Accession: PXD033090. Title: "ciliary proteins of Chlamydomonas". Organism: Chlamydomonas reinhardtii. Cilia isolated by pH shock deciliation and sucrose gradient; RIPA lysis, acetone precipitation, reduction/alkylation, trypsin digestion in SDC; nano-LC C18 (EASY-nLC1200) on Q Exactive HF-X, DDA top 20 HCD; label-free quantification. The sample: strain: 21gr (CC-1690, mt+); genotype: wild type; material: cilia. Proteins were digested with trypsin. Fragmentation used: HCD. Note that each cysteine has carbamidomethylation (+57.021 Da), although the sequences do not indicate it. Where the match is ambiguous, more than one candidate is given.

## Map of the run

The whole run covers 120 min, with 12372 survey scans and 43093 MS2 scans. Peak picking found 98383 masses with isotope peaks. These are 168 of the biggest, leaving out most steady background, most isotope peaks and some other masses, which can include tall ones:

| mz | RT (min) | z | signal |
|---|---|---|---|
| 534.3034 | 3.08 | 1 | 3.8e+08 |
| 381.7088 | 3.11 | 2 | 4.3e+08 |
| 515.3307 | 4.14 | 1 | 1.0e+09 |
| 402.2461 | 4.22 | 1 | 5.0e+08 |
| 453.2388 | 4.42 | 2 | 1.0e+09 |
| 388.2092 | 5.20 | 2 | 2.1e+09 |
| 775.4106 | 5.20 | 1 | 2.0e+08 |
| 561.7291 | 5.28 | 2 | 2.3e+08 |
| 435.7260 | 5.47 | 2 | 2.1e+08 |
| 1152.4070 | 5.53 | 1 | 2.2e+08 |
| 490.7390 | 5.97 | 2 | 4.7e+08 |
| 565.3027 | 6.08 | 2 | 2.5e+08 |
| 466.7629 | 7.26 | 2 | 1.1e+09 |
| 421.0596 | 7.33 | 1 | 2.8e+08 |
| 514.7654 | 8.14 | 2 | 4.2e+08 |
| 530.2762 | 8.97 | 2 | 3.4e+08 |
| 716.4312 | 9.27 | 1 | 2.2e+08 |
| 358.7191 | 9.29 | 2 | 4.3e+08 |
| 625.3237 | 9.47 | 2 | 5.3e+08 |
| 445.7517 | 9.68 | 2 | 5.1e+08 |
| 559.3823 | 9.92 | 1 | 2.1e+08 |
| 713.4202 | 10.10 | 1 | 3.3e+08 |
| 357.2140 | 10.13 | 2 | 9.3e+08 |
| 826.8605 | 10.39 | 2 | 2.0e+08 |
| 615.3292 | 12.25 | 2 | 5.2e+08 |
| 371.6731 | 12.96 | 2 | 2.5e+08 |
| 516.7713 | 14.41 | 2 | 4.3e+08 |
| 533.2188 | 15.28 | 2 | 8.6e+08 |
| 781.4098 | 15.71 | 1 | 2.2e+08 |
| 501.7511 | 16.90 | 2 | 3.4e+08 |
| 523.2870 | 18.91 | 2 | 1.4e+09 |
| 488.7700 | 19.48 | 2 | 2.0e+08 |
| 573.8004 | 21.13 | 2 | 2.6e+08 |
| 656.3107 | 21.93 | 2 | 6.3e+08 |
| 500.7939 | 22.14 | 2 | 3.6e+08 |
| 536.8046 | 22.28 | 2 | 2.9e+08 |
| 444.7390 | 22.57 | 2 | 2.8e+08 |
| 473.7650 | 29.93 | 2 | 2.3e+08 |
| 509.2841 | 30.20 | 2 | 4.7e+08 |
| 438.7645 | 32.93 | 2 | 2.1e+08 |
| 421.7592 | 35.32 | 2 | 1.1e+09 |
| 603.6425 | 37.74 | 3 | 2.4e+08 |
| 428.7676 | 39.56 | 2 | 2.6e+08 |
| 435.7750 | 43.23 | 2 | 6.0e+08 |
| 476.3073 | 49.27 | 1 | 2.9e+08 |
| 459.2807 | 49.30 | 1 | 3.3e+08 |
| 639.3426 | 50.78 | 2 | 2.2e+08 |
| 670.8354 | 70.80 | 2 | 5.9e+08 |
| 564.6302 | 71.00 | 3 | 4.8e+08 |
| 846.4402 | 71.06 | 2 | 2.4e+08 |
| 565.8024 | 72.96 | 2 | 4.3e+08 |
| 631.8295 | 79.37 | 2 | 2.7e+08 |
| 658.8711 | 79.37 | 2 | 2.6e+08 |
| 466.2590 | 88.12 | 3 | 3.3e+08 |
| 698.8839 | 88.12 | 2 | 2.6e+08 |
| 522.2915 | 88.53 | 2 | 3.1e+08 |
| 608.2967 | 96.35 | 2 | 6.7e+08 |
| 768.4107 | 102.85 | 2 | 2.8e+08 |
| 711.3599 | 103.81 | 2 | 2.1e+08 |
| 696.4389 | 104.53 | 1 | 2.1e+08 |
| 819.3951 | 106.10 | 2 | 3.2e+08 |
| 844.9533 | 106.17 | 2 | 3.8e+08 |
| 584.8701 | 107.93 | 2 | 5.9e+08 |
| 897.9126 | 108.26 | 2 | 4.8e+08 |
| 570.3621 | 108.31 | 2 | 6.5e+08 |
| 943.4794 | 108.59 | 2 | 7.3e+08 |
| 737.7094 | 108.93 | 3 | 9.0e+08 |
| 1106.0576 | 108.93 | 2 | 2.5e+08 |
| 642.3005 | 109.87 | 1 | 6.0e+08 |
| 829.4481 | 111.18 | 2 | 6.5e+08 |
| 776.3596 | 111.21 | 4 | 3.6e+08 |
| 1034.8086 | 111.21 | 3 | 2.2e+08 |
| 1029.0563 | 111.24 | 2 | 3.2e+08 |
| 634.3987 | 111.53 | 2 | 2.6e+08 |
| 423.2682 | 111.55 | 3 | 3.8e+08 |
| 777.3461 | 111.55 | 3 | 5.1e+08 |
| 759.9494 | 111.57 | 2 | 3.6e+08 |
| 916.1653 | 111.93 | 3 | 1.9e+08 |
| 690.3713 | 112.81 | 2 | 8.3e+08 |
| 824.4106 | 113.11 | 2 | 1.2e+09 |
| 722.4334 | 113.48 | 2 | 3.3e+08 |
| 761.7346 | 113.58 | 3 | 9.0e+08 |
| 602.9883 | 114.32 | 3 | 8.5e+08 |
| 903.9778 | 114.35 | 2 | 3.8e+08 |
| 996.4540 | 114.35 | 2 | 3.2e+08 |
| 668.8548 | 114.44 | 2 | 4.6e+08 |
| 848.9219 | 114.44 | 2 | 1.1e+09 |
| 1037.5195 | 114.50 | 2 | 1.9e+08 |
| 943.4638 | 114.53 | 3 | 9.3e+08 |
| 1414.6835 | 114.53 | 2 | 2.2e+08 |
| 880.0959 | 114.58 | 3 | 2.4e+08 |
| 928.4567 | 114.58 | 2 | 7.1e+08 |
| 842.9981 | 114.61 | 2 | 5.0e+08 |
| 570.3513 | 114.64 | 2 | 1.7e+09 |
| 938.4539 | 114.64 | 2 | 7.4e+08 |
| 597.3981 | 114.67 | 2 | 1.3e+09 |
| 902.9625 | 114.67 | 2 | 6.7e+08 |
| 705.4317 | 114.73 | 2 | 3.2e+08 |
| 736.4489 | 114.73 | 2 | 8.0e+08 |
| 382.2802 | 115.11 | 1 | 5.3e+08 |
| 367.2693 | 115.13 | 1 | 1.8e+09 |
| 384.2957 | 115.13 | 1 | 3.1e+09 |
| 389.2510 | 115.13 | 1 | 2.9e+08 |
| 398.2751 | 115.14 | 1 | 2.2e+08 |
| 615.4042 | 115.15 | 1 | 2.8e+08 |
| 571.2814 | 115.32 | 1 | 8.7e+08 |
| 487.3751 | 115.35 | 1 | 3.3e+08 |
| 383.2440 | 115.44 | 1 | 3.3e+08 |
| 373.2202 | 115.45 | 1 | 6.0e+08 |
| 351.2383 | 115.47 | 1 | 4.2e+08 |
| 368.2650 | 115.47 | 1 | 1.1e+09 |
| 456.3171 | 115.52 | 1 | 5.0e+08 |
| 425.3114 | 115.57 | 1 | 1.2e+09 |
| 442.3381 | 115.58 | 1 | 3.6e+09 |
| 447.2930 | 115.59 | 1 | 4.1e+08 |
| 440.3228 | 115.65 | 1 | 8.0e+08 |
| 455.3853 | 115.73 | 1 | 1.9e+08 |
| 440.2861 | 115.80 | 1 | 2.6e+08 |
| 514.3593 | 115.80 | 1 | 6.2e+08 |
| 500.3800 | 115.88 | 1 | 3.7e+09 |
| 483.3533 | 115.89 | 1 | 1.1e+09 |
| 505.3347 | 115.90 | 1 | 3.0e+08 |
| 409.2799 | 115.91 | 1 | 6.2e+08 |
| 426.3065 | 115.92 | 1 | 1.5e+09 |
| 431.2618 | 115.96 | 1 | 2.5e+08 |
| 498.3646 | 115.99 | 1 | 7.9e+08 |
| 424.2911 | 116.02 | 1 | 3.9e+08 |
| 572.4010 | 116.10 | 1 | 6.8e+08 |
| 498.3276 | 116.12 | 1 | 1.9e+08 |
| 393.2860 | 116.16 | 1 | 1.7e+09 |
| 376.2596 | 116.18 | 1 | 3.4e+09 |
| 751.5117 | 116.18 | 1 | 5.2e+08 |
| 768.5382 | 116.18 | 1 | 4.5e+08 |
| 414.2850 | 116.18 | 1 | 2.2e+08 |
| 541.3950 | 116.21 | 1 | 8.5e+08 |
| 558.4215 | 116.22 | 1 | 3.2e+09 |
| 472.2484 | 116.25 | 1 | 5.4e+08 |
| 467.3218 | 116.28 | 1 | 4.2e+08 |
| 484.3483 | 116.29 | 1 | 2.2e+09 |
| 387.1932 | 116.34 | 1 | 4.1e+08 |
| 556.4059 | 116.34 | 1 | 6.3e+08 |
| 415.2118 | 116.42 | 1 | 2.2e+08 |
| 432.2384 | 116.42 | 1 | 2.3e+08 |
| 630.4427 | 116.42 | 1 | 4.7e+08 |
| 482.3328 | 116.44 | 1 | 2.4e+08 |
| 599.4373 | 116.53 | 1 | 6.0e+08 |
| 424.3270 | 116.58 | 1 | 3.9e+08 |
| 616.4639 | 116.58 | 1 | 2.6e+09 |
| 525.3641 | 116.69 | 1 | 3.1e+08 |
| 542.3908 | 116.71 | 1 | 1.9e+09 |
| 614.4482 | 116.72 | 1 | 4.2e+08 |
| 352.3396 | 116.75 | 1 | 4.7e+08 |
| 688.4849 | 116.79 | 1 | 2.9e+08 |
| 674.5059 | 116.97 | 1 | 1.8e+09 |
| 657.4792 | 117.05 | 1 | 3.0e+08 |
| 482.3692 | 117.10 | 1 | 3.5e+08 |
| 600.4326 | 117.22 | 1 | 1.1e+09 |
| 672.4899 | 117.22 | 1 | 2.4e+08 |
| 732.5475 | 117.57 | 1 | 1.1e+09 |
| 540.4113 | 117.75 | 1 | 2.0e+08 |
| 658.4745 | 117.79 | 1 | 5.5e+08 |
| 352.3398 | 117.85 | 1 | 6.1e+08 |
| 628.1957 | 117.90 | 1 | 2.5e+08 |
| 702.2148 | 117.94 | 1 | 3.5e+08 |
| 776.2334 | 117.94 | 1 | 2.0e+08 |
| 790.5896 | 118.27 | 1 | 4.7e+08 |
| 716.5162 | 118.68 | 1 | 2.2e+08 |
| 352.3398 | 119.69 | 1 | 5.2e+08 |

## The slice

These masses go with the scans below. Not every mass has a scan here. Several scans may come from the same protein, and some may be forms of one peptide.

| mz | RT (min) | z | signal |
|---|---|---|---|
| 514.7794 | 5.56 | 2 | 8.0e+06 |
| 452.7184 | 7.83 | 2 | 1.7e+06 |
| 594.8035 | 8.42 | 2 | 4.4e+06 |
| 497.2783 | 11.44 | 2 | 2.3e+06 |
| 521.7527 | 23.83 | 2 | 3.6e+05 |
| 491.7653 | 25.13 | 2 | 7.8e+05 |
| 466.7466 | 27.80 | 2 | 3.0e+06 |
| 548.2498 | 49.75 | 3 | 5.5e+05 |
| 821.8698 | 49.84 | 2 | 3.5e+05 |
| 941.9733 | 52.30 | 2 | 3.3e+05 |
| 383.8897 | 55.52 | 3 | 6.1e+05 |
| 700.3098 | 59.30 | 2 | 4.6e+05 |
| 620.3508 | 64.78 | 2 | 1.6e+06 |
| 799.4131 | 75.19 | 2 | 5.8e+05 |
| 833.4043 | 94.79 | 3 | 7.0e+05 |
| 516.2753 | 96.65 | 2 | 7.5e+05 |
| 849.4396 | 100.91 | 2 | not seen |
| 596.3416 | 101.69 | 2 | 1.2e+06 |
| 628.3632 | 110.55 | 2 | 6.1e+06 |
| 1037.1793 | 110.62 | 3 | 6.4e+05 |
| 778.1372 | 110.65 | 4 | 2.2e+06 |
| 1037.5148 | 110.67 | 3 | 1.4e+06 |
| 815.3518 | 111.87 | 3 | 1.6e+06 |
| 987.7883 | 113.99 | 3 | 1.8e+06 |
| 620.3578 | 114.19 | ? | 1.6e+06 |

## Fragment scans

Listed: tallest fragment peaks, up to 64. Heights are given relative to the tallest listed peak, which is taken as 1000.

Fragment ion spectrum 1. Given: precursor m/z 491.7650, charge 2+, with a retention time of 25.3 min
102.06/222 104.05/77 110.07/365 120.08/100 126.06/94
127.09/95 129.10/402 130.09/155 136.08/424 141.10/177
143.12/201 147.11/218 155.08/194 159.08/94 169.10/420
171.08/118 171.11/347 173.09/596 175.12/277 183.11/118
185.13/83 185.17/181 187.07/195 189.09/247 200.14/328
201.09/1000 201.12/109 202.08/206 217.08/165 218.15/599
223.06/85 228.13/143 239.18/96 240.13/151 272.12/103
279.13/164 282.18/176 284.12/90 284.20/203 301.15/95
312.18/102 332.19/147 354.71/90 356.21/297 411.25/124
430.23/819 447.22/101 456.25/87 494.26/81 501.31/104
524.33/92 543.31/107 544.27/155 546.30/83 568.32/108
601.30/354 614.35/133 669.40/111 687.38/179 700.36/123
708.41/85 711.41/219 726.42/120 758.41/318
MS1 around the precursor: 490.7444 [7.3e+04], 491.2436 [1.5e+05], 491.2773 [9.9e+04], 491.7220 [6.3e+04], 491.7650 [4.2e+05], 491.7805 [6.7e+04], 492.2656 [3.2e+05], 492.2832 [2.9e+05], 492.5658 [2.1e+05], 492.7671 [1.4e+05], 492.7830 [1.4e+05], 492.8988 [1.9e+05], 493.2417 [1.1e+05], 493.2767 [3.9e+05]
What each peak is: imm E at 102.06, y1-H2O at 129.10, y1-NH3 at 130.09, y1 at 147.11, a2 at 173.09, y2-H2O at 200.14, b2 at 201.09, y2-NH3 at 201.12, y2 at 218.15, internal-APA at 240.13, b3 at 272.12, internal-PAI at 282.18, internal-PDA at 284.12, y7++ at 356.21, y4 at 430.23, internal-PAIPD at 494.26, y5 at 543.31, y6 at 614.35, y7 at 711.41
What it could be:
1. AEAPAIPDAK [99%]
From: Uncharacterized protein (CHLRE_12g534050v5, A0A2K3D506)

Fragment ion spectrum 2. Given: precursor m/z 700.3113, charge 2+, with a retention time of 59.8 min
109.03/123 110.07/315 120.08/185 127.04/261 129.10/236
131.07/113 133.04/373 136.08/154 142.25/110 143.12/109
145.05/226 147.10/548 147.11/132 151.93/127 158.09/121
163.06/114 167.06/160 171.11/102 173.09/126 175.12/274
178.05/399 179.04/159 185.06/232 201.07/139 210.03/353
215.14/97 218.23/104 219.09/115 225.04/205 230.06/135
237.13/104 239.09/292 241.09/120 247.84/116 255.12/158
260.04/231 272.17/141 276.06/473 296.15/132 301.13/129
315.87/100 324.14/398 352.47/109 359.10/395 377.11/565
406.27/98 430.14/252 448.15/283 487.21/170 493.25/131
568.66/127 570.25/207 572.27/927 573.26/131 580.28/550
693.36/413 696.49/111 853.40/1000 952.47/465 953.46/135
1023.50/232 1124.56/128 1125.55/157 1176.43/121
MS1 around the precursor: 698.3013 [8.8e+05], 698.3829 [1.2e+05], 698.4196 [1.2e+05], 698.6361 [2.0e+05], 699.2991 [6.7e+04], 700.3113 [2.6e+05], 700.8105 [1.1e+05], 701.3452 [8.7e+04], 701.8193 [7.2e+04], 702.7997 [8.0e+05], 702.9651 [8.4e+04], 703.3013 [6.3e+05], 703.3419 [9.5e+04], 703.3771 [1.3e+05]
What each peak is: imm F at 120.08, a1 at 133.04, y1-NH3 at 158.09, y1 at 175.12, b2 at 276.06, b3-H2O at 359.10, b3 at 377.11, b4-H2O at 430.14, b4 at 448.15, y5 at 493.25, y6 at 580.28, y7 at 693.36, y8 at 853.40, y9 at 952.47, y10 at 1023.50, y11 at 1124.56
What it could be:
1. CDTAVCISGGGFR [99%]
From: Uncharacterized protein (CHLRE_12g534050v5, A0A2K3D506)

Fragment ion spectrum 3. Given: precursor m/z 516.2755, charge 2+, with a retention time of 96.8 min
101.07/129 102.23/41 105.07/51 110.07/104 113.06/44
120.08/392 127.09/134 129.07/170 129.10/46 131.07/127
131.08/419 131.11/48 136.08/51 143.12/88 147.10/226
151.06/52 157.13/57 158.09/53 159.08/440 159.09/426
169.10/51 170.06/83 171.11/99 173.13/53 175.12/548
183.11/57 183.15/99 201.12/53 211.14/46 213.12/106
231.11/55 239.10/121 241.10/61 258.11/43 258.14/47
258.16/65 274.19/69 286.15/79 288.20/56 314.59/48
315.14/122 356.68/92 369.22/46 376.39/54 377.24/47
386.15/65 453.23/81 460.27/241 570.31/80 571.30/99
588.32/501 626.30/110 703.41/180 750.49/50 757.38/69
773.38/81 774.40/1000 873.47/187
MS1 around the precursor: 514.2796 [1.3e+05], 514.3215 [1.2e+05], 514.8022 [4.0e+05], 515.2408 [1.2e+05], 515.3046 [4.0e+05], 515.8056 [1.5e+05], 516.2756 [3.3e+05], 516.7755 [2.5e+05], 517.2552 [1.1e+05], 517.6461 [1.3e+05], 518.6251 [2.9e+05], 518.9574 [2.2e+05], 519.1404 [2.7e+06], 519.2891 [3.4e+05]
What each peak is: imm Q at 101.07, a2 at 131.08, internal-AV-CO at 143.12, y1-NH3 at 158.09, b2 at 159.08, imm W at 159.09, internal-AV at 171.11, y1 at 175.12, b3 at 258.14, y2 at 274.19, y4-NH3++ at 286.15, internal-WQ at 315.14, y3 at 460.27, y4-H2O at 570.31, y4-NH3 at 571.30, y4 at 588.32, y5-NH3 at 757.38, y5 at 774.40, y6 at 873.47
What it could be:
1. SAVWQWVR [99%]
From: Malate synthase (MS1, Q6X898)

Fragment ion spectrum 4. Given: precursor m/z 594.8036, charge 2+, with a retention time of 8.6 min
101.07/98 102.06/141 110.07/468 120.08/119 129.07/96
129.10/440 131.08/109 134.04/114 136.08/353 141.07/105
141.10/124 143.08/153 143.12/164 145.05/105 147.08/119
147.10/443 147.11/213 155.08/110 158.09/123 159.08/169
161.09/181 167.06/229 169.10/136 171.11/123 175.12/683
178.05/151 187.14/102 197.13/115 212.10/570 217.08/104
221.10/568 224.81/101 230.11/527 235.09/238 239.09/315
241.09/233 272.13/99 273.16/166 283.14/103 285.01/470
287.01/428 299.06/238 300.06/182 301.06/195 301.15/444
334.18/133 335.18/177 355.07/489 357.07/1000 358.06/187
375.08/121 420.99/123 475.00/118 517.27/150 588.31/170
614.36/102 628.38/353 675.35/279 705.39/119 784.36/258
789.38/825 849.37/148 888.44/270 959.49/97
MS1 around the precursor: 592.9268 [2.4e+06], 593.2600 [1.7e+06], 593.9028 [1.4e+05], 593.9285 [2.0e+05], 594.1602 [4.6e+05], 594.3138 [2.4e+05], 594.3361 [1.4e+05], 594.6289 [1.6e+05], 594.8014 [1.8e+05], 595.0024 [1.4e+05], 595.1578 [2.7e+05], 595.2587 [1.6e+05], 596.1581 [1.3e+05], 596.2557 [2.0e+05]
What each peak is: imm E at 102.06, a2 at 131.08, b2-H2O at 141.07, y1-NH3 at 158.09, b2 at 159.08, y1 at 175.12, b3-H2O at 212.10, b3 at 230.11, a4 at 273.16, b4-H2O at 283.14, b4 at 301.15, y5 at 517.27, y6 at 588.31, y7 at 675.35, y8 at 789.38, y10 at 959.49
What it could be:
1. ASAAVNSAAAAER [99%]
From: Uncharacterized protein (CHLRE_12g534050v5, A0A2K3D506)

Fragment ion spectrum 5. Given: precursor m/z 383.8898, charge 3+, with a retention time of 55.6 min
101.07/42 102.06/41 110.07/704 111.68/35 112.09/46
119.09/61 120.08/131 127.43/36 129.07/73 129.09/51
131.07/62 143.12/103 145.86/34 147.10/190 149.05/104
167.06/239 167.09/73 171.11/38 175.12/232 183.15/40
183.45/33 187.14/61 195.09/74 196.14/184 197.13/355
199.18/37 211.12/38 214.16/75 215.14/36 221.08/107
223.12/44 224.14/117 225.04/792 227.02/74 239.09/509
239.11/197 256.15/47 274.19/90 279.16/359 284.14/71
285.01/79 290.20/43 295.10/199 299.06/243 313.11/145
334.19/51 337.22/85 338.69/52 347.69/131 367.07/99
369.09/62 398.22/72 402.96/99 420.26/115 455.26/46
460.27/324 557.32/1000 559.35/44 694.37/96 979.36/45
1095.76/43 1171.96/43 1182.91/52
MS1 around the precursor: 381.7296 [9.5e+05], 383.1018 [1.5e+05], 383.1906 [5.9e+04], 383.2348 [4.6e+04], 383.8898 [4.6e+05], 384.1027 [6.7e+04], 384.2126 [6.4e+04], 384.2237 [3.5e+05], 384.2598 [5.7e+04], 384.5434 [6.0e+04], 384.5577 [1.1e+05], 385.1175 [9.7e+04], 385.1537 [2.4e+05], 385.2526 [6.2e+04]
What each peak is: a1 at 101.07, imm H at 110.07, imm R-NH3 at 112.09, y1 at 175.12, a2 at 214.16, b2-H2O at 224.14, y2 at 274.19, y4++ at 279.16, b3-H2O at 337.22, y5++ at 347.69, y6++ at 398.22, y3 at 460.27, y4 at 557.32, y5 at 694.37
What it could be:
1. QLLTHPWVR [99%]
From: Protein kinase domain-containing protein (CHLRE_14g626466v5, A0A2K3CYC2)

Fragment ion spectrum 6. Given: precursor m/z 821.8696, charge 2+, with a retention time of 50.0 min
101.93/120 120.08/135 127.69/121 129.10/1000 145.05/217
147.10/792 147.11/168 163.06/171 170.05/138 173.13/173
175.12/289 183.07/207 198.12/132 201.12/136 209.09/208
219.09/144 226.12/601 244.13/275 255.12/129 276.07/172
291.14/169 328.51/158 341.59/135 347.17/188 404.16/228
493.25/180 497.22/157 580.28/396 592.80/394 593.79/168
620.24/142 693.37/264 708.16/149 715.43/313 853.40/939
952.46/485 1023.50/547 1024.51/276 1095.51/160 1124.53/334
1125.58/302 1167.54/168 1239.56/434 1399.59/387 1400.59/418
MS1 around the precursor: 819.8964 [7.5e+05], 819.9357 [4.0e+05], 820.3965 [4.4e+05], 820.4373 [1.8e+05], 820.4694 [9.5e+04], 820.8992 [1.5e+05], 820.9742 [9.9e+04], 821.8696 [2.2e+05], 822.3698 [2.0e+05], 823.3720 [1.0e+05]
Compared with scan 2, the neutral mass is about 243.12 Da heavier. The peaks in common include scan 2's y1, y5, y6, y7, y8, y9 and y10. Moved by the same mass: that scan's b3 to 620.24 (b5 here).
What each peak is: imm F at 120.08, internal-IS-CO at 173.13, y1 at 175.12, internal-IS at 201.12, b2-H2O at 226.12, b2 at 244.13, internal-CD at 276.07, b3 at 404.16, y5 at 493.25, y6 at 580.28, b5 at 620.24, y7 at 693.37, y8 at 853.40, y9 at 952.46, y10 at 1023.50, y11 at 1124.53, y12 at 1239.56, y13 at 1399.59, y13 isotope at 1400.59
What it could be:
1. DKCDTAVCISGGGFR [99%]
From: Uncharacterized protein (CHLRE_12g534050v5, A0A2K3D506)

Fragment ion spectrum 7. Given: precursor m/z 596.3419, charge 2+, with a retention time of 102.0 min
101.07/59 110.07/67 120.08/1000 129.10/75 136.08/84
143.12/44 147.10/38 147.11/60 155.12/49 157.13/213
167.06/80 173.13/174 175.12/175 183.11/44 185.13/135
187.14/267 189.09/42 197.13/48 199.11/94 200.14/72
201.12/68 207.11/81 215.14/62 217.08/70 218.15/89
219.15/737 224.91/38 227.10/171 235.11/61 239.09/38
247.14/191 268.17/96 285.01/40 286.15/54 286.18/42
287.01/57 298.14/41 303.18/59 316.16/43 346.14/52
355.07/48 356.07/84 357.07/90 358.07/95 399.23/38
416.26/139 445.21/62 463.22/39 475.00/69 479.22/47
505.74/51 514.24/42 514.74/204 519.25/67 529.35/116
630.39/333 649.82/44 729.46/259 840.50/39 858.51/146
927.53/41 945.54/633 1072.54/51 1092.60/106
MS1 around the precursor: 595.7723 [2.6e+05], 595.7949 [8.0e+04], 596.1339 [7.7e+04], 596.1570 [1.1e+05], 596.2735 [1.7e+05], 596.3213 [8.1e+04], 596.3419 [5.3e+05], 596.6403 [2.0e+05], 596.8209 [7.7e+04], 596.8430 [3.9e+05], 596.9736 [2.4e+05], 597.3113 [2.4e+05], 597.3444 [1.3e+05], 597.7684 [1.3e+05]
What each peak is: imm Q at 101.07, imm F at 120.08, internal-VT-CO at 173.13, y1 at 175.12, internal-VT-H2O at 183.11, internal-TL-CO at 187.14, internal-SE-CO at 189.09, internal-TL-H2O at 197.13, internal-VT at 201.12, internal-FS-CO at 207.11, internal-TL at 215.14, internal-SE at 217.08, a2 at 219.15, internal-FS at 235.11, b2 at 247.14, y2-NH3 at 286.15, y2 at 303.18, y3-NH3 at 399.23, y3 at 416.26, b4-H2O at 445.21, b4 at 463.22, y4 at 529.35, y5 at 630.39, y6 at 729.46, y7-H2O at 840.50, y7 at 858.51, y8-H2O at 927.53, y8 at 945.54, y9 at 1092.60
What it could be:
1. VFSEVTLLQR [99%]
From: Protein kinase domain-containing protein (CHLRE_14g626466v5, A0A2K3CYC2)

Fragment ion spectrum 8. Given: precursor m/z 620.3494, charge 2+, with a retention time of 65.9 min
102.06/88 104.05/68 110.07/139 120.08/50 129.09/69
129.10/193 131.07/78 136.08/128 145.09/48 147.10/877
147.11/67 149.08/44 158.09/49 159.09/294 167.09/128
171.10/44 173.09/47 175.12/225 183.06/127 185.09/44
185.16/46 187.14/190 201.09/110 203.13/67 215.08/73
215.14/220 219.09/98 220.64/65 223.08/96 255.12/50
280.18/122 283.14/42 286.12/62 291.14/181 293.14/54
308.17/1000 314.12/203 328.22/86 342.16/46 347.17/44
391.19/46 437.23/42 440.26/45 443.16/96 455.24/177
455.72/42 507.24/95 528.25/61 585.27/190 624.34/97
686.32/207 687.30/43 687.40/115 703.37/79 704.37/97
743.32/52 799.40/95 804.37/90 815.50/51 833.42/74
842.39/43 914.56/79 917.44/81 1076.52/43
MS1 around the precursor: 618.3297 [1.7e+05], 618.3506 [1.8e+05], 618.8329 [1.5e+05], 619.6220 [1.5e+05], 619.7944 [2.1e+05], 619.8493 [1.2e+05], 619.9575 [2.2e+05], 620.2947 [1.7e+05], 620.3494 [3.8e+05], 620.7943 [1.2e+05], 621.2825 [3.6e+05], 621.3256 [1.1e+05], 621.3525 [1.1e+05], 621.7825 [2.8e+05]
What each peak is: none made
What it could be: no confident match

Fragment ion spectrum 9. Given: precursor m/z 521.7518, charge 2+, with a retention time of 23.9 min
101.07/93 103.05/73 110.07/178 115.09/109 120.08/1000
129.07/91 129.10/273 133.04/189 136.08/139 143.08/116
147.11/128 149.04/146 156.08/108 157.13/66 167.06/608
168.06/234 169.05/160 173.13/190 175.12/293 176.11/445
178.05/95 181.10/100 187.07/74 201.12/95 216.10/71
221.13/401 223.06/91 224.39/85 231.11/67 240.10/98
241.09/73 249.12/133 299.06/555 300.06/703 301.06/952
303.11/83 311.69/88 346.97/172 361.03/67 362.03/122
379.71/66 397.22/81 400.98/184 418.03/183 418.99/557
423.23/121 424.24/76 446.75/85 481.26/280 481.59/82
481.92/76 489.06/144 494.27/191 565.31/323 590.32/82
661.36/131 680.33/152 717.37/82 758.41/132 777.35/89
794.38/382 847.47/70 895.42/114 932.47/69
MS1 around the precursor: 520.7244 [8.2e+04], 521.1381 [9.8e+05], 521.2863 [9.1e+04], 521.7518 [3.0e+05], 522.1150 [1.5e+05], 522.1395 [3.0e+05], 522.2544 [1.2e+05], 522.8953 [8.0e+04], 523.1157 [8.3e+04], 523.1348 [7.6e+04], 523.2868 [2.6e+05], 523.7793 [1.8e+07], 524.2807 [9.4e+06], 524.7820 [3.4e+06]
What each peak is: imm F at 120.08, y1 at 175.12, a2 at 221.13, b2-H2O at 231.11, b2 at 249.12, y3 at 423.23, y4 at 494.27, y5 at 565.31, y6 at 680.33, y7-NH3 at 777.35, y7 at 794.38, y8 at 895.42
What it could be:
1. FTNDAATFR [99%]
From: Uncharacterized protein (CHLRE_16g669000v5, A0A2K3CUC8)

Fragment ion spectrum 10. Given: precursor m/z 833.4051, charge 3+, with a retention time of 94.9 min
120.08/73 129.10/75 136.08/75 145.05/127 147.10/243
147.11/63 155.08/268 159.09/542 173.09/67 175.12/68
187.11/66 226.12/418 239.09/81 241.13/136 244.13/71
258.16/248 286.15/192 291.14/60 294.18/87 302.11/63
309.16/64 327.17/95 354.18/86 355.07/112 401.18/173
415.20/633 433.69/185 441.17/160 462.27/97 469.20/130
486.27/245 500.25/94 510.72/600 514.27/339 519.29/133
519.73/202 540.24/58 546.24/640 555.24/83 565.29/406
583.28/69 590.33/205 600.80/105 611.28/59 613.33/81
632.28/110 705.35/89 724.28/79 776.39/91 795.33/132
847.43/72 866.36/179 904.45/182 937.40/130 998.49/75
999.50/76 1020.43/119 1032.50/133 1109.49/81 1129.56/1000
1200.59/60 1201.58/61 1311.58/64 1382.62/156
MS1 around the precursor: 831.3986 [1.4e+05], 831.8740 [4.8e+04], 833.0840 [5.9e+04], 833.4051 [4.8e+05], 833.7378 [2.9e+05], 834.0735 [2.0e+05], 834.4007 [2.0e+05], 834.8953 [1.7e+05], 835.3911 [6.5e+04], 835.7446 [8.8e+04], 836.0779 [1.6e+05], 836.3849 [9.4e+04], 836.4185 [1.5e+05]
What each peak is: none made
What it could be: unidentified

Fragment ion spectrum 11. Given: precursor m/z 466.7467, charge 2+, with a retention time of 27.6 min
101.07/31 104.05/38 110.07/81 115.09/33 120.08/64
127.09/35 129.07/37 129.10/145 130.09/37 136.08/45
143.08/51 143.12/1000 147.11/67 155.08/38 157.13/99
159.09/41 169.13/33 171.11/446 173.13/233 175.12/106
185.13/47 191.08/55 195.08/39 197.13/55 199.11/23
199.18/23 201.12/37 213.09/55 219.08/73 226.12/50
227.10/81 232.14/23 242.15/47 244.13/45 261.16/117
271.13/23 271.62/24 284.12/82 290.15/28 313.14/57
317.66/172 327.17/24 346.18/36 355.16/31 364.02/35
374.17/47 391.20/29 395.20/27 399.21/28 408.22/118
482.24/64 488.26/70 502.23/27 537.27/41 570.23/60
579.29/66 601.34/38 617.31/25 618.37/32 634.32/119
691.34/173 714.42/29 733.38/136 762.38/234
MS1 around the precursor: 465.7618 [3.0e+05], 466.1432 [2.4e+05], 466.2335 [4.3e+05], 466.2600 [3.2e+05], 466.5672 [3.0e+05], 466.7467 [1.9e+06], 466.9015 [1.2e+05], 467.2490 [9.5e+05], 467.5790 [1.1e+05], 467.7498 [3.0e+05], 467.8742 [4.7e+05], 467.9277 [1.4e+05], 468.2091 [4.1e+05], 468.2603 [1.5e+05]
What each peak is: internal-AG-CO at 101.07, imm F at 120.08, internal-GP-CO at 127.09, internal-AG at 129.07, y1-H2O at 129.10, y1-NH3 at 130.09, a2 at 143.12, y1 at 147.11, internal-GP at 155.08, internal-LA-CO at 157.13, b2 at 171.11, internal-LA at 185.13, internal-PE-CO at 199.11, internal-AGP at 226.12, internal-PE at 227.10, b3 at 242.15, y2-NH3 at 244.13, y2 at 261.16, internal-GPE at 284.12, y5++ at 317.66, y6++ at 346.18, internal-AGPE at 355.16, internal-PEF at 374.17, y3-NH3 at 391.20, y3 at 408.22, y4 at 537.27, y5 at 634.32, y6 at 691.34, y7 at 762.38
What it could be:
1. GLAGPEFNK [99%]
From: Uncharacterized protein (CHLRE_12g534050v5, A0A2K3D506)

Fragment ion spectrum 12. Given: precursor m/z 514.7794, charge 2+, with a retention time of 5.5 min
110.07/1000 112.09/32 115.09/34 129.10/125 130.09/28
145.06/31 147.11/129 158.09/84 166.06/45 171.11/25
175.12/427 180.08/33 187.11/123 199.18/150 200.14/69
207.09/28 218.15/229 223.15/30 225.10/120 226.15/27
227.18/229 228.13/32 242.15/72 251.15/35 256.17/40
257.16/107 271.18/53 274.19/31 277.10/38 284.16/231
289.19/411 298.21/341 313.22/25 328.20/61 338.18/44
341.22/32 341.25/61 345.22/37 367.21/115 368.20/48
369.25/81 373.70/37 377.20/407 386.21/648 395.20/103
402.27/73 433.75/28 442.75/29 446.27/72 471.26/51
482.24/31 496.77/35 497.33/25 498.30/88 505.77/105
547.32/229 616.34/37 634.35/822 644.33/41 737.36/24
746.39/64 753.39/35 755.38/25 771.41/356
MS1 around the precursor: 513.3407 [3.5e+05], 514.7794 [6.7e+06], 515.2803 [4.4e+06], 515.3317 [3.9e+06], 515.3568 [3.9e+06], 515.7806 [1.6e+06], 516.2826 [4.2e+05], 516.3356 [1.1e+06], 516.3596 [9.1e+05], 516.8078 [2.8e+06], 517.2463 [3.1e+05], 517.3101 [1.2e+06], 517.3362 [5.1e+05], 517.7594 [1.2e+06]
What each peak is: imm H at 110.07, imm R-NH3 at 112.09, b2 at 145.06, y1-NH3 at 158.09, internal-GI at 171.11, y1 at 175.12, internal-HS-H2O at 207.09, internal-IH-CO at 223.15, internal-HS at 225.10, internal-IH at 251.15, y2-NH3 at 257.16, y2 at 274.19, y3-NH3 at 328.20, internal-IHS at 338.18, y3 at 345.22, a4 at 367.21, y7-H2O++ at 377.20, y7++ at 386.21, b4 at 395.20, y8-H2O++ at 433.75, y8++ at 442.75, y4 at 446.27, y9++ at 471.26, b5 at 482.24, prec-H2O++ at 505.77, y5 at 547.32, y6-H2O at 616.34, y6 at 634.35, b8-H2O at 737.36, y7-H2O at 753.39, b8 at 755.38, y7 at 771.41
What it could be:
1. SGIHSTTAVR [99%]
From: Uncharacterized protein (CHLRE_12g534050v5, A0A2K3D506)

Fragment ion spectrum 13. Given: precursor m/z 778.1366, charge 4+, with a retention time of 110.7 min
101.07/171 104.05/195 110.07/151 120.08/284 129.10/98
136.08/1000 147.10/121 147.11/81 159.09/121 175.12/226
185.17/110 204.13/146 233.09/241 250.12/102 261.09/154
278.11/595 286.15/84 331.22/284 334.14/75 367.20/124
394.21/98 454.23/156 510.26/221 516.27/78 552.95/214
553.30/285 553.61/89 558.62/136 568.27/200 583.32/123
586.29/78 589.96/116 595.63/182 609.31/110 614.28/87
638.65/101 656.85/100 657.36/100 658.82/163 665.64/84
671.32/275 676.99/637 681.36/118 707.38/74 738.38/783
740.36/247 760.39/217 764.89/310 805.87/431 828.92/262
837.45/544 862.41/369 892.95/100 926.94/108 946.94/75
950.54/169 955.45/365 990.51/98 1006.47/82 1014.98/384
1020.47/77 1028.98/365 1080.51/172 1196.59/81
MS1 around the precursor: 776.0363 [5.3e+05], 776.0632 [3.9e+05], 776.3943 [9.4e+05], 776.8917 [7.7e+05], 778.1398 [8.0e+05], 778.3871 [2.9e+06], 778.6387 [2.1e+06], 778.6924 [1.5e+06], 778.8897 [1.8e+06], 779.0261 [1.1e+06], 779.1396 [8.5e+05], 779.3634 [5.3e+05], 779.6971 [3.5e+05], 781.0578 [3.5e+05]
What each peak is: imm Q at 101.07, imm M at 104.05, imm H at 110.07, imm F at 120.08, y1-H2O at 129.10, imm Y at 136.08, y1 at 147.11, y2 at 204.13, b2 at 286.15, y3 at 367.20, b7++ at 394.21, y4 at 454.23, b13+++ at 510.26, internal-HLQH at 516.27, b14+++ at 552.95, y5 at 568.27, b10++ at 583.32, b15+++ at 595.63, b16+++ at 638.65, b11++ at 656.85, b17+++ at 676.99, y6 at 681.36, y7 at 738.38, internal-PHLQHF at 760.39, b13++ at 764.89, b14++ at 828.92, y8 at 837.45, b15++ at 892.95, y9 at 950.54, b17-NH3++ at 1006.47, b17++ at 1014.98, b18++ at 1080.51, y11 at 1196.59
What it could be:
1. REPGLPHLQHFTDQQEDMLVGLNSYGK [99%]
From: Uncharacterized protein (CHLRE_05g240450v5, A8J850)

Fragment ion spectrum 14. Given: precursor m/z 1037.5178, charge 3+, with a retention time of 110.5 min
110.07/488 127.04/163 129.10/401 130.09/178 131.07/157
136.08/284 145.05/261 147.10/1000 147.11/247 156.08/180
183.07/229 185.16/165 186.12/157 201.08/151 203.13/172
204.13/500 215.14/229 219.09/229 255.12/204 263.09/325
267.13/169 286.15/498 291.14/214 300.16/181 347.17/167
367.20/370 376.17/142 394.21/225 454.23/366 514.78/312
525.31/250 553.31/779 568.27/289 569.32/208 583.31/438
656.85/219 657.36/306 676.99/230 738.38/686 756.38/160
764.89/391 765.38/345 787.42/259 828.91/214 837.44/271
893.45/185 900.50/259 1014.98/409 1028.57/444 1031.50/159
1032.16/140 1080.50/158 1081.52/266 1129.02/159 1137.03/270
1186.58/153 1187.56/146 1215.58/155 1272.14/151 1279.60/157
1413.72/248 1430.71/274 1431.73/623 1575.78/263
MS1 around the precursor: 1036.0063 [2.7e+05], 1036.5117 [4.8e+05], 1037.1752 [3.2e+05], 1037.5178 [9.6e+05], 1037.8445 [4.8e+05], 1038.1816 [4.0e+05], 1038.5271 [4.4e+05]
What each peak is: imm H at 110.07, y1-H2O at 129.10, y1-NH3 at 130.09, imm Y at 136.08, y1 at 147.11, y2-H2O at 186.12, y2 at 204.13, b2 at 286.15, y3 at 367.20, b7++ at 394.21, y4 at 454.23, b9++ at 514.78, a5 at 525.31, b5 at 553.31, y5 at 568.27, b10++ at 583.31, b11++ at 656.85, y7 at 738.38, b13-NH3++ at 756.38, b13++ at 764.89, b7 at 787.42, b14++ at 828.91, y8 at 837.44, b8 at 900.50, b17++ at 1014.98, b9 at 1028.57, prec-NH3+++ at 1031.50, b18++ at 1080.50, b20++ at 1186.58
What it could be:
1. REPGLPHLQHFTDQQEDMLVGLNSYGK as its M+1 isotope [99%]
From: Uncharacterized protein (CHLRE_05g240450v5, A8J850)

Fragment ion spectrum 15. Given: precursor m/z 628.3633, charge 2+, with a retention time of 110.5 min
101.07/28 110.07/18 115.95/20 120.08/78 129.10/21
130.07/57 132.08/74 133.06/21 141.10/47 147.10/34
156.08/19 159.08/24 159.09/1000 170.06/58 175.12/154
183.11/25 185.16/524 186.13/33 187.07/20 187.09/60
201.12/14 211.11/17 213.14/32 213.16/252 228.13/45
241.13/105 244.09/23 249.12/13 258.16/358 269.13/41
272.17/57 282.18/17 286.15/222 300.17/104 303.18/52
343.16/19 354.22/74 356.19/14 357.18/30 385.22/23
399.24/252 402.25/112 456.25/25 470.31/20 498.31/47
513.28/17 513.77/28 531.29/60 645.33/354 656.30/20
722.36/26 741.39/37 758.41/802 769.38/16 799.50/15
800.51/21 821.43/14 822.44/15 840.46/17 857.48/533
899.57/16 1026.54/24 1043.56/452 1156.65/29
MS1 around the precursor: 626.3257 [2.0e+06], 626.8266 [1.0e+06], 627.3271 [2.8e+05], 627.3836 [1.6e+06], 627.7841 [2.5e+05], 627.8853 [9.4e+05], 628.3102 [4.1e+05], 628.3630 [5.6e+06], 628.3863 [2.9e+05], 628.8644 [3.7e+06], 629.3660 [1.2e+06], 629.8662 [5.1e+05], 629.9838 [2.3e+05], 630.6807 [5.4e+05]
What each peak is: imm Q at 101.07, imm W at 159.09, y1 at 175.12, a2 at 185.16, b2 at 213.16, internal-IN at 228.13, internal-NE at 244.09, internal-LW-CO at 272.17, y2-NH3 at 286.15, internal-LW at 300.17, y2 at 303.18, internal-NEV at 343.16, internal-INE at 357.18, y3-NH3 at 385.22, b3 at 399.24, y3 at 402.25, internal-VINE at 456.25, a4 at 470.31, b4 at 498.31, y4-H2O at 513.28, y8-NH3++ at 513.77, y4 at 531.29, y5 at 645.33, y6-NH3 at 741.39, y6 at 758.41, y7-NH3 at 840.46, y7 at 857.48, y8-NH3 at 1026.54, y8 at 1043.56, y9 at 1156.65
What it could be:
1. VLWVINEVQR [99%]
From: Uncharacterized protein (CHLRE_12g534050v5, A0A2K3D506)

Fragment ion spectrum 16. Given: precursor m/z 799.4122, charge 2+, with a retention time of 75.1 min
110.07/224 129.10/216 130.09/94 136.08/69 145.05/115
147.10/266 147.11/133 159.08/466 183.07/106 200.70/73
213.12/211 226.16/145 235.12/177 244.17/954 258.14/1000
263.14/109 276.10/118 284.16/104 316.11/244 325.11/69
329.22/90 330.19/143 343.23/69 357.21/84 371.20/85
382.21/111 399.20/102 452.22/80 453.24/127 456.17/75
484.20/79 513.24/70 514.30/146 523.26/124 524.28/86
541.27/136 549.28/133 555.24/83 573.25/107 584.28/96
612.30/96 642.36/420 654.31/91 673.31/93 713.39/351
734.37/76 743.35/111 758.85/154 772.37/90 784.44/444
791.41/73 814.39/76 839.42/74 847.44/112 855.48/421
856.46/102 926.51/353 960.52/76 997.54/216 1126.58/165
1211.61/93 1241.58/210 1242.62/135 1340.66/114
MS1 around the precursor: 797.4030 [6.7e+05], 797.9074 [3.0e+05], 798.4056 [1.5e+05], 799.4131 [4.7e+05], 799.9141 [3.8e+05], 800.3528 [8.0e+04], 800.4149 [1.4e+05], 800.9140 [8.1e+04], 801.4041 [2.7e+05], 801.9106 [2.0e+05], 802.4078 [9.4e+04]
What each peak is: y1-H2O at 129.10, y1-NH3 at 130.09, y1 at 147.11, b2 at 159.08, y2-H2O at 226.16, y2 at 244.17, b3 at 258.14, internal-DEA at 316.11, a4 at 329.22, y3 at 343.23, b4 at 357.21, y6 at 514.30, y15-H2O++ at 612.30, y8 at 642.36, b7-H2O at 654.31, y9 at 713.39, b8 at 743.35, y10 at 784.44, b9 at 814.39, y11 at 855.48, y12 at 926.51, y13 at 997.54, y14 at 1126.58, y16 at 1340.66
What it could be:
1. SAVVDEAAAAAGAGGGVPK [99%]
From: Protein kinase domain-containing protein (CHLRE_14g626466v5, A0A2K3CYC2)

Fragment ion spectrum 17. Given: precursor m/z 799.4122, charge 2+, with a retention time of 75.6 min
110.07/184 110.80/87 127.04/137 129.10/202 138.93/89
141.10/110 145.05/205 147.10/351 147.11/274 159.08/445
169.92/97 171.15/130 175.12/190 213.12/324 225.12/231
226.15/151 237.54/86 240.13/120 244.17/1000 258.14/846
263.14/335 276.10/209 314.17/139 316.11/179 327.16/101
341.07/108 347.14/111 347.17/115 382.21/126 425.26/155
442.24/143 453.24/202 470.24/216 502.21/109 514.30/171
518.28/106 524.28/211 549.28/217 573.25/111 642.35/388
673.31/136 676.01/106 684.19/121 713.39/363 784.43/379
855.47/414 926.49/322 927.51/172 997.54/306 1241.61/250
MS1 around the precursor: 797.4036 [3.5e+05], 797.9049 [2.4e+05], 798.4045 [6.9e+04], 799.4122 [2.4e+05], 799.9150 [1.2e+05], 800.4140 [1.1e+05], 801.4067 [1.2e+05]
The same precursor as scan 16. The peaks in common include that scan's y2, y6, y8, y9, y10, y11, y12 and y13.
What each peak is: y1-H2O at 129.10, y1 at 147.11, b2 at 159.08, y2-H2O at 226.15, b3-H2O at 240.13, y2 at 244.17, b3 at 258.14, internal-VVD at 314.17, internal-DEA at 316.11, y6 at 514.30, y8 at 642.35, y9 at 713.39, y10 at 784.43, y11 at 855.47, y12 at 926.49, y13 at 997.54, y15 at 1241.61
What it could be:
1. SAVVDEAAAAAGAGGGVPK [99%]
From: Protein kinase domain-containing protein (CHLRE_14g626466v5, A0A2K3CYC2)

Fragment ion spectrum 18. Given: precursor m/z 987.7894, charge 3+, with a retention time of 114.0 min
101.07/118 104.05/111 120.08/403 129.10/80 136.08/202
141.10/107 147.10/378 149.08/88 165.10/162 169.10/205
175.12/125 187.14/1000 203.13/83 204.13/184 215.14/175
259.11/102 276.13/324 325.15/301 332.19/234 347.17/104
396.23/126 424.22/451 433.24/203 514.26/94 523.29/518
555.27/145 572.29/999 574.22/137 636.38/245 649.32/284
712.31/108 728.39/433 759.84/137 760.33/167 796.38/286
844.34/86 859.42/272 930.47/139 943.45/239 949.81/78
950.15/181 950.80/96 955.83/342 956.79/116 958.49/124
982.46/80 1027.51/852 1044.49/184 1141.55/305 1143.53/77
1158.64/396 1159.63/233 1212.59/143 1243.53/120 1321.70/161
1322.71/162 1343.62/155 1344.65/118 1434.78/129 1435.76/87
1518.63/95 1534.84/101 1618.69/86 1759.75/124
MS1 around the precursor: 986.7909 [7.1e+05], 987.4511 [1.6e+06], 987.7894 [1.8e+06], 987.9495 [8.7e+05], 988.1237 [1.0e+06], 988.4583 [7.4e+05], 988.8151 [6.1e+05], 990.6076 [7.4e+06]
What each peak is: imm Q at 101.07, imm M at 104.05, imm F at 120.08, imm Y at 136.08, y1 at 175.12, b2-NH3 at 259.11, b2 at 276.13, b3 at 347.17, y10++ at 514.26, y5-NH3 at 555.27, y5 at 572.29, y7 at 728.39, b14++ at 759.84, b14++ isotope at 760.33, y8 at 859.42, y9 at 930.47, b10 at 982.46, y10 at 1027.51, y11 at 1141.55, y21++ at 1143.53, y12 at 1212.59, y13 at 1343.62, b14 at 1518.63
What it could be:
1. FQAGEAAVHADEYEVMANPAMGVPGGWR as its M+1 isotope [99%]
From: Uncharacterized protein (CHLRE_12g534050v5, A0A2K3D506)

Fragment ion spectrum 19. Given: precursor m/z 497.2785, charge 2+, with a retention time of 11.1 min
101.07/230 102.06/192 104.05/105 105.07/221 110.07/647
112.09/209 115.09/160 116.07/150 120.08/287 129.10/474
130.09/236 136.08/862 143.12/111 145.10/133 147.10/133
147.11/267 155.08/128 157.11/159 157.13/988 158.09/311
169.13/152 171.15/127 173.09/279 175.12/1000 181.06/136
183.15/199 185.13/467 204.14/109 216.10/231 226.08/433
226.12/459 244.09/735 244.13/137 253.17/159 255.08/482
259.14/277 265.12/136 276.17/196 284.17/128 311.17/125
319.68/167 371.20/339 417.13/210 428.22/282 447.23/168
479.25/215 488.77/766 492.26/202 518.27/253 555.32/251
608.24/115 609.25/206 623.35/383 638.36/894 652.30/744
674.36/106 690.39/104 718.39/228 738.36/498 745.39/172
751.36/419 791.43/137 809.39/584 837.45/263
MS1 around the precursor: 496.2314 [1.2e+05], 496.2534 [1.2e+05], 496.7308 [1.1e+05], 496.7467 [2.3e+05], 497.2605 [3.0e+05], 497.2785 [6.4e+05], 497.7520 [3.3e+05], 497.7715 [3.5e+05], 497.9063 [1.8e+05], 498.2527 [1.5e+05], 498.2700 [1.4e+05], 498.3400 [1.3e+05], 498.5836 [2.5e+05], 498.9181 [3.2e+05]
What each peak is: imm R-NH3 at 112.09, imm Y at 136.08, y1-H2O at 157.11, y1-NH3 at 158.09, y1 at 175.12, b2-NH3 at 253.17, y2-NH3 at 259.14, y2 at 276.17, prec-NH3++ at 488.77, y4-H2O at 492.26, b5 at 555.32, a6 at 690.39, b6 at 718.39, y7 at 837.45
What it could be:
1. RIVDAYTR [95%]
From: Uncharacterized protein (CHLRE_16g669000v5, A0A2K3CUC8)

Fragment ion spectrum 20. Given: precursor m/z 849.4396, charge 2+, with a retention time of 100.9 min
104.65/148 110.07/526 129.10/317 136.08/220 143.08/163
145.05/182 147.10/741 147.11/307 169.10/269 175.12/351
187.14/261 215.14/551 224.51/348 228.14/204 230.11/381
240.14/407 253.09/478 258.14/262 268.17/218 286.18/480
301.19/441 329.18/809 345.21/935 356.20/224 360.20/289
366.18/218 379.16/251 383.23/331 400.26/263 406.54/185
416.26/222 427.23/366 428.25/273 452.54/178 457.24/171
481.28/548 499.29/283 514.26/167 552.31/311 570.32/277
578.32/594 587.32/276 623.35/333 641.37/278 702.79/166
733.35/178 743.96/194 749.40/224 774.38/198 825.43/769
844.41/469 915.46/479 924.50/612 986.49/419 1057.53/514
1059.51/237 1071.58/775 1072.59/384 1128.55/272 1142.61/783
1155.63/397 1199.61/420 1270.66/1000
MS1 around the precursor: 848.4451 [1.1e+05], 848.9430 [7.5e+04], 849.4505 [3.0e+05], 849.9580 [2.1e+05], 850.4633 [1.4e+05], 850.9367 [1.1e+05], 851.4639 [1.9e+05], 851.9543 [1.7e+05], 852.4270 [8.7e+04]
What each peak is: y1-H2O at 129.10, y1 at 147.11, a2 at 187.14, b2 at 215.14, b3-H2O at 268.17, b3 at 286.18, y3 at 345.21, a5 at 400.26, y4 at 416.26, b5 at 428.25, b6-H2O at 481.28, b6 at 499.29, b7-H2O at 552.31, b7 at 570.32, y7 at 587.32, b8-H2O at 623.35, b8 at 641.37, y10 at 844.41, y11 at 915.46, y12 at 986.49, y13 at 1057.53, y14 at 1128.55, y15 at 1199.61, y16 at 1270.66
What it could be:
1. TLAAAAAAAAAAADGGGAPTK [90%]
From: Protein kinase domain-containing protein (CHLRE_14g626466v5, A0A2K3CYC2)

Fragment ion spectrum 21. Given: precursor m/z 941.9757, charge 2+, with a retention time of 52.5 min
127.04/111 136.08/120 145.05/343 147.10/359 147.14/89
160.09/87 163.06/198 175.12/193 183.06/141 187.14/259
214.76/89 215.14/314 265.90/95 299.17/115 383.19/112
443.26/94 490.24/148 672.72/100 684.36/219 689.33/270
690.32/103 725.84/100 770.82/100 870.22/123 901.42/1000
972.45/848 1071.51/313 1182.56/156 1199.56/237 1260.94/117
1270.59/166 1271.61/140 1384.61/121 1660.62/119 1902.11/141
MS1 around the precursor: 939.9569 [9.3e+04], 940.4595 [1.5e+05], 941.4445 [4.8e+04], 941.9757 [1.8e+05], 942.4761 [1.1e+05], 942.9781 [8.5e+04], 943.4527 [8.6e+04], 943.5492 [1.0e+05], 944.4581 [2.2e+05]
What each peak is: y1 at 175.12, a2 at 187.14, b2 at 215.14, internal-AQV at 299.17, internal-VAPD at 383.19, y6 at 490.24, b7 at 684.36, y8 at 689.33, y10 at 901.42, y11 at 972.45, y12 at 1071.51, y13-NH3 at 1182.56, y13 at 1199.56, y14 at 1270.59
What it could be:
1. TLLGNNAQVAPDQAGGGSGR [90%]
From: Protein kinase domain-containing protein (CHLRE_14g626466v5, A0A2K3CYC2)

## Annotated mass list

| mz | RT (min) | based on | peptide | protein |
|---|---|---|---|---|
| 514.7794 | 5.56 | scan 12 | SGIHSTTAVR | Uncharacterized protein (A0A2K3D506) |
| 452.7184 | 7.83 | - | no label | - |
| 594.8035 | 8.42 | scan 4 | ASAAVNSAAAAER | Uncharacterized protein (A0A2K3D506) |
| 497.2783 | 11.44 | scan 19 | RIVDAYTR | Uncharacterized protein (A0A2K3CUC8) |
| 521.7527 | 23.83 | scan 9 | FTNDAATFR | Uncharacterized protein (A0A2K3CUC8) |
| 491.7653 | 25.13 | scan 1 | AEAPAIPDAK | Uncharacterized protein (A0A2K3D506) |
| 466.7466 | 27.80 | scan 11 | GLAGPEFNK | Uncharacterized protein (A0A2K3D506) |
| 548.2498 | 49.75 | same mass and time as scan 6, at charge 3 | DKCDTAVCISGGGFR | Uncharacterized protein (A0A2K3D506) |
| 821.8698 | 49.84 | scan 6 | DKCDTAVCISGGGFR | Uncharacterized protein (A0A2K3D506) |
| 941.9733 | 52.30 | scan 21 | TLLGNNAQVAPDQAGGGSGR | Protein kinase domain-containing protein (A0A2K3CYC2) |
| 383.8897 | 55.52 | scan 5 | QLLTHPWVR | Protein kinase domain-containing protein (A0A2K3CYC2) |
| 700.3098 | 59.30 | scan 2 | CDTAVCISGGGFR | Uncharacterized protein (A0A2K3D506) |
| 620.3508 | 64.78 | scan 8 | no label | - |
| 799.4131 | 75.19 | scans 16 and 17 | SAVVDEAAAAAGAGGGVPK | Protein kinase domain-containing protein (A0A2K3CYC2) |
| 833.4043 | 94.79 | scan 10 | no label | - |
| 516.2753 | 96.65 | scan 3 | SAVWQWVR | MS1 |
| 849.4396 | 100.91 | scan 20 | TLAAAAAAAAAAADGGGAPTK | Protein kinase domain-containing protein (A0A2K3CYC2) |
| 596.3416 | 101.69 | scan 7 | VFSEVTLLQR | Protein kinase domain-containing protein (A0A2K3CYC2) |
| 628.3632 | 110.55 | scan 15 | VLWVINEVQR | Uncharacterized protein (A0A2K3D506) |
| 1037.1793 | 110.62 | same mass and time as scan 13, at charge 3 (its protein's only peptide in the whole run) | REPGLPHLQHFTDQQEDMLVGLNSYGK | Uncharacterized protein (A8J850) (rests on one peptide) |
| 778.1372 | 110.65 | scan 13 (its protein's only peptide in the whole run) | REPGLPHLQHFTDQQEDMLVGLNSYGK | Uncharacterized protein (A8J850) (rests on one peptide) |
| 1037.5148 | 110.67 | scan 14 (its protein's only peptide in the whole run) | REPGLPHLQHFTDQQEDMLVGLNSYGK as its M+1 isotope | Uncharacterized protein (A8J850) (rests on one peptide) |
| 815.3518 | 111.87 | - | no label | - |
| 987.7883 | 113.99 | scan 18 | FQAGEAAVHADEYEVMANPAMGVPGGWR as its M+1 isotope | Uncharacterized protein (A0A2K3D506) |
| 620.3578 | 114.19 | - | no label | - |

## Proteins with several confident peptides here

- Scans 1, 2, 4, 6, 11, 12, 15 and 18: 8 peptides of Uncharacterized protein (CHLRE_12g534050v5, A0A2K3D506). These scans cover residues 8-30, 92-106, 246-255, 463-471, 494-521 and 524-533 of its 618 residues.
- Scans 5, 7, 16, 17, 20 and 21: 5 peptides of Protein kinase domain-containing protein (CHLRE_14g626466v5, A0A2K3CYC2). These scans cover residues 90-99, 301-309, 427-446, 632-652 and 792-810 of its 889 residues.
- Scans 9 and 19: 2 peptides of Uncharacterized protein (CHLRE_16g669000v5, A0A2K3CUC8). These scans cover residues 510-518 and 629-636 of its 973 residues.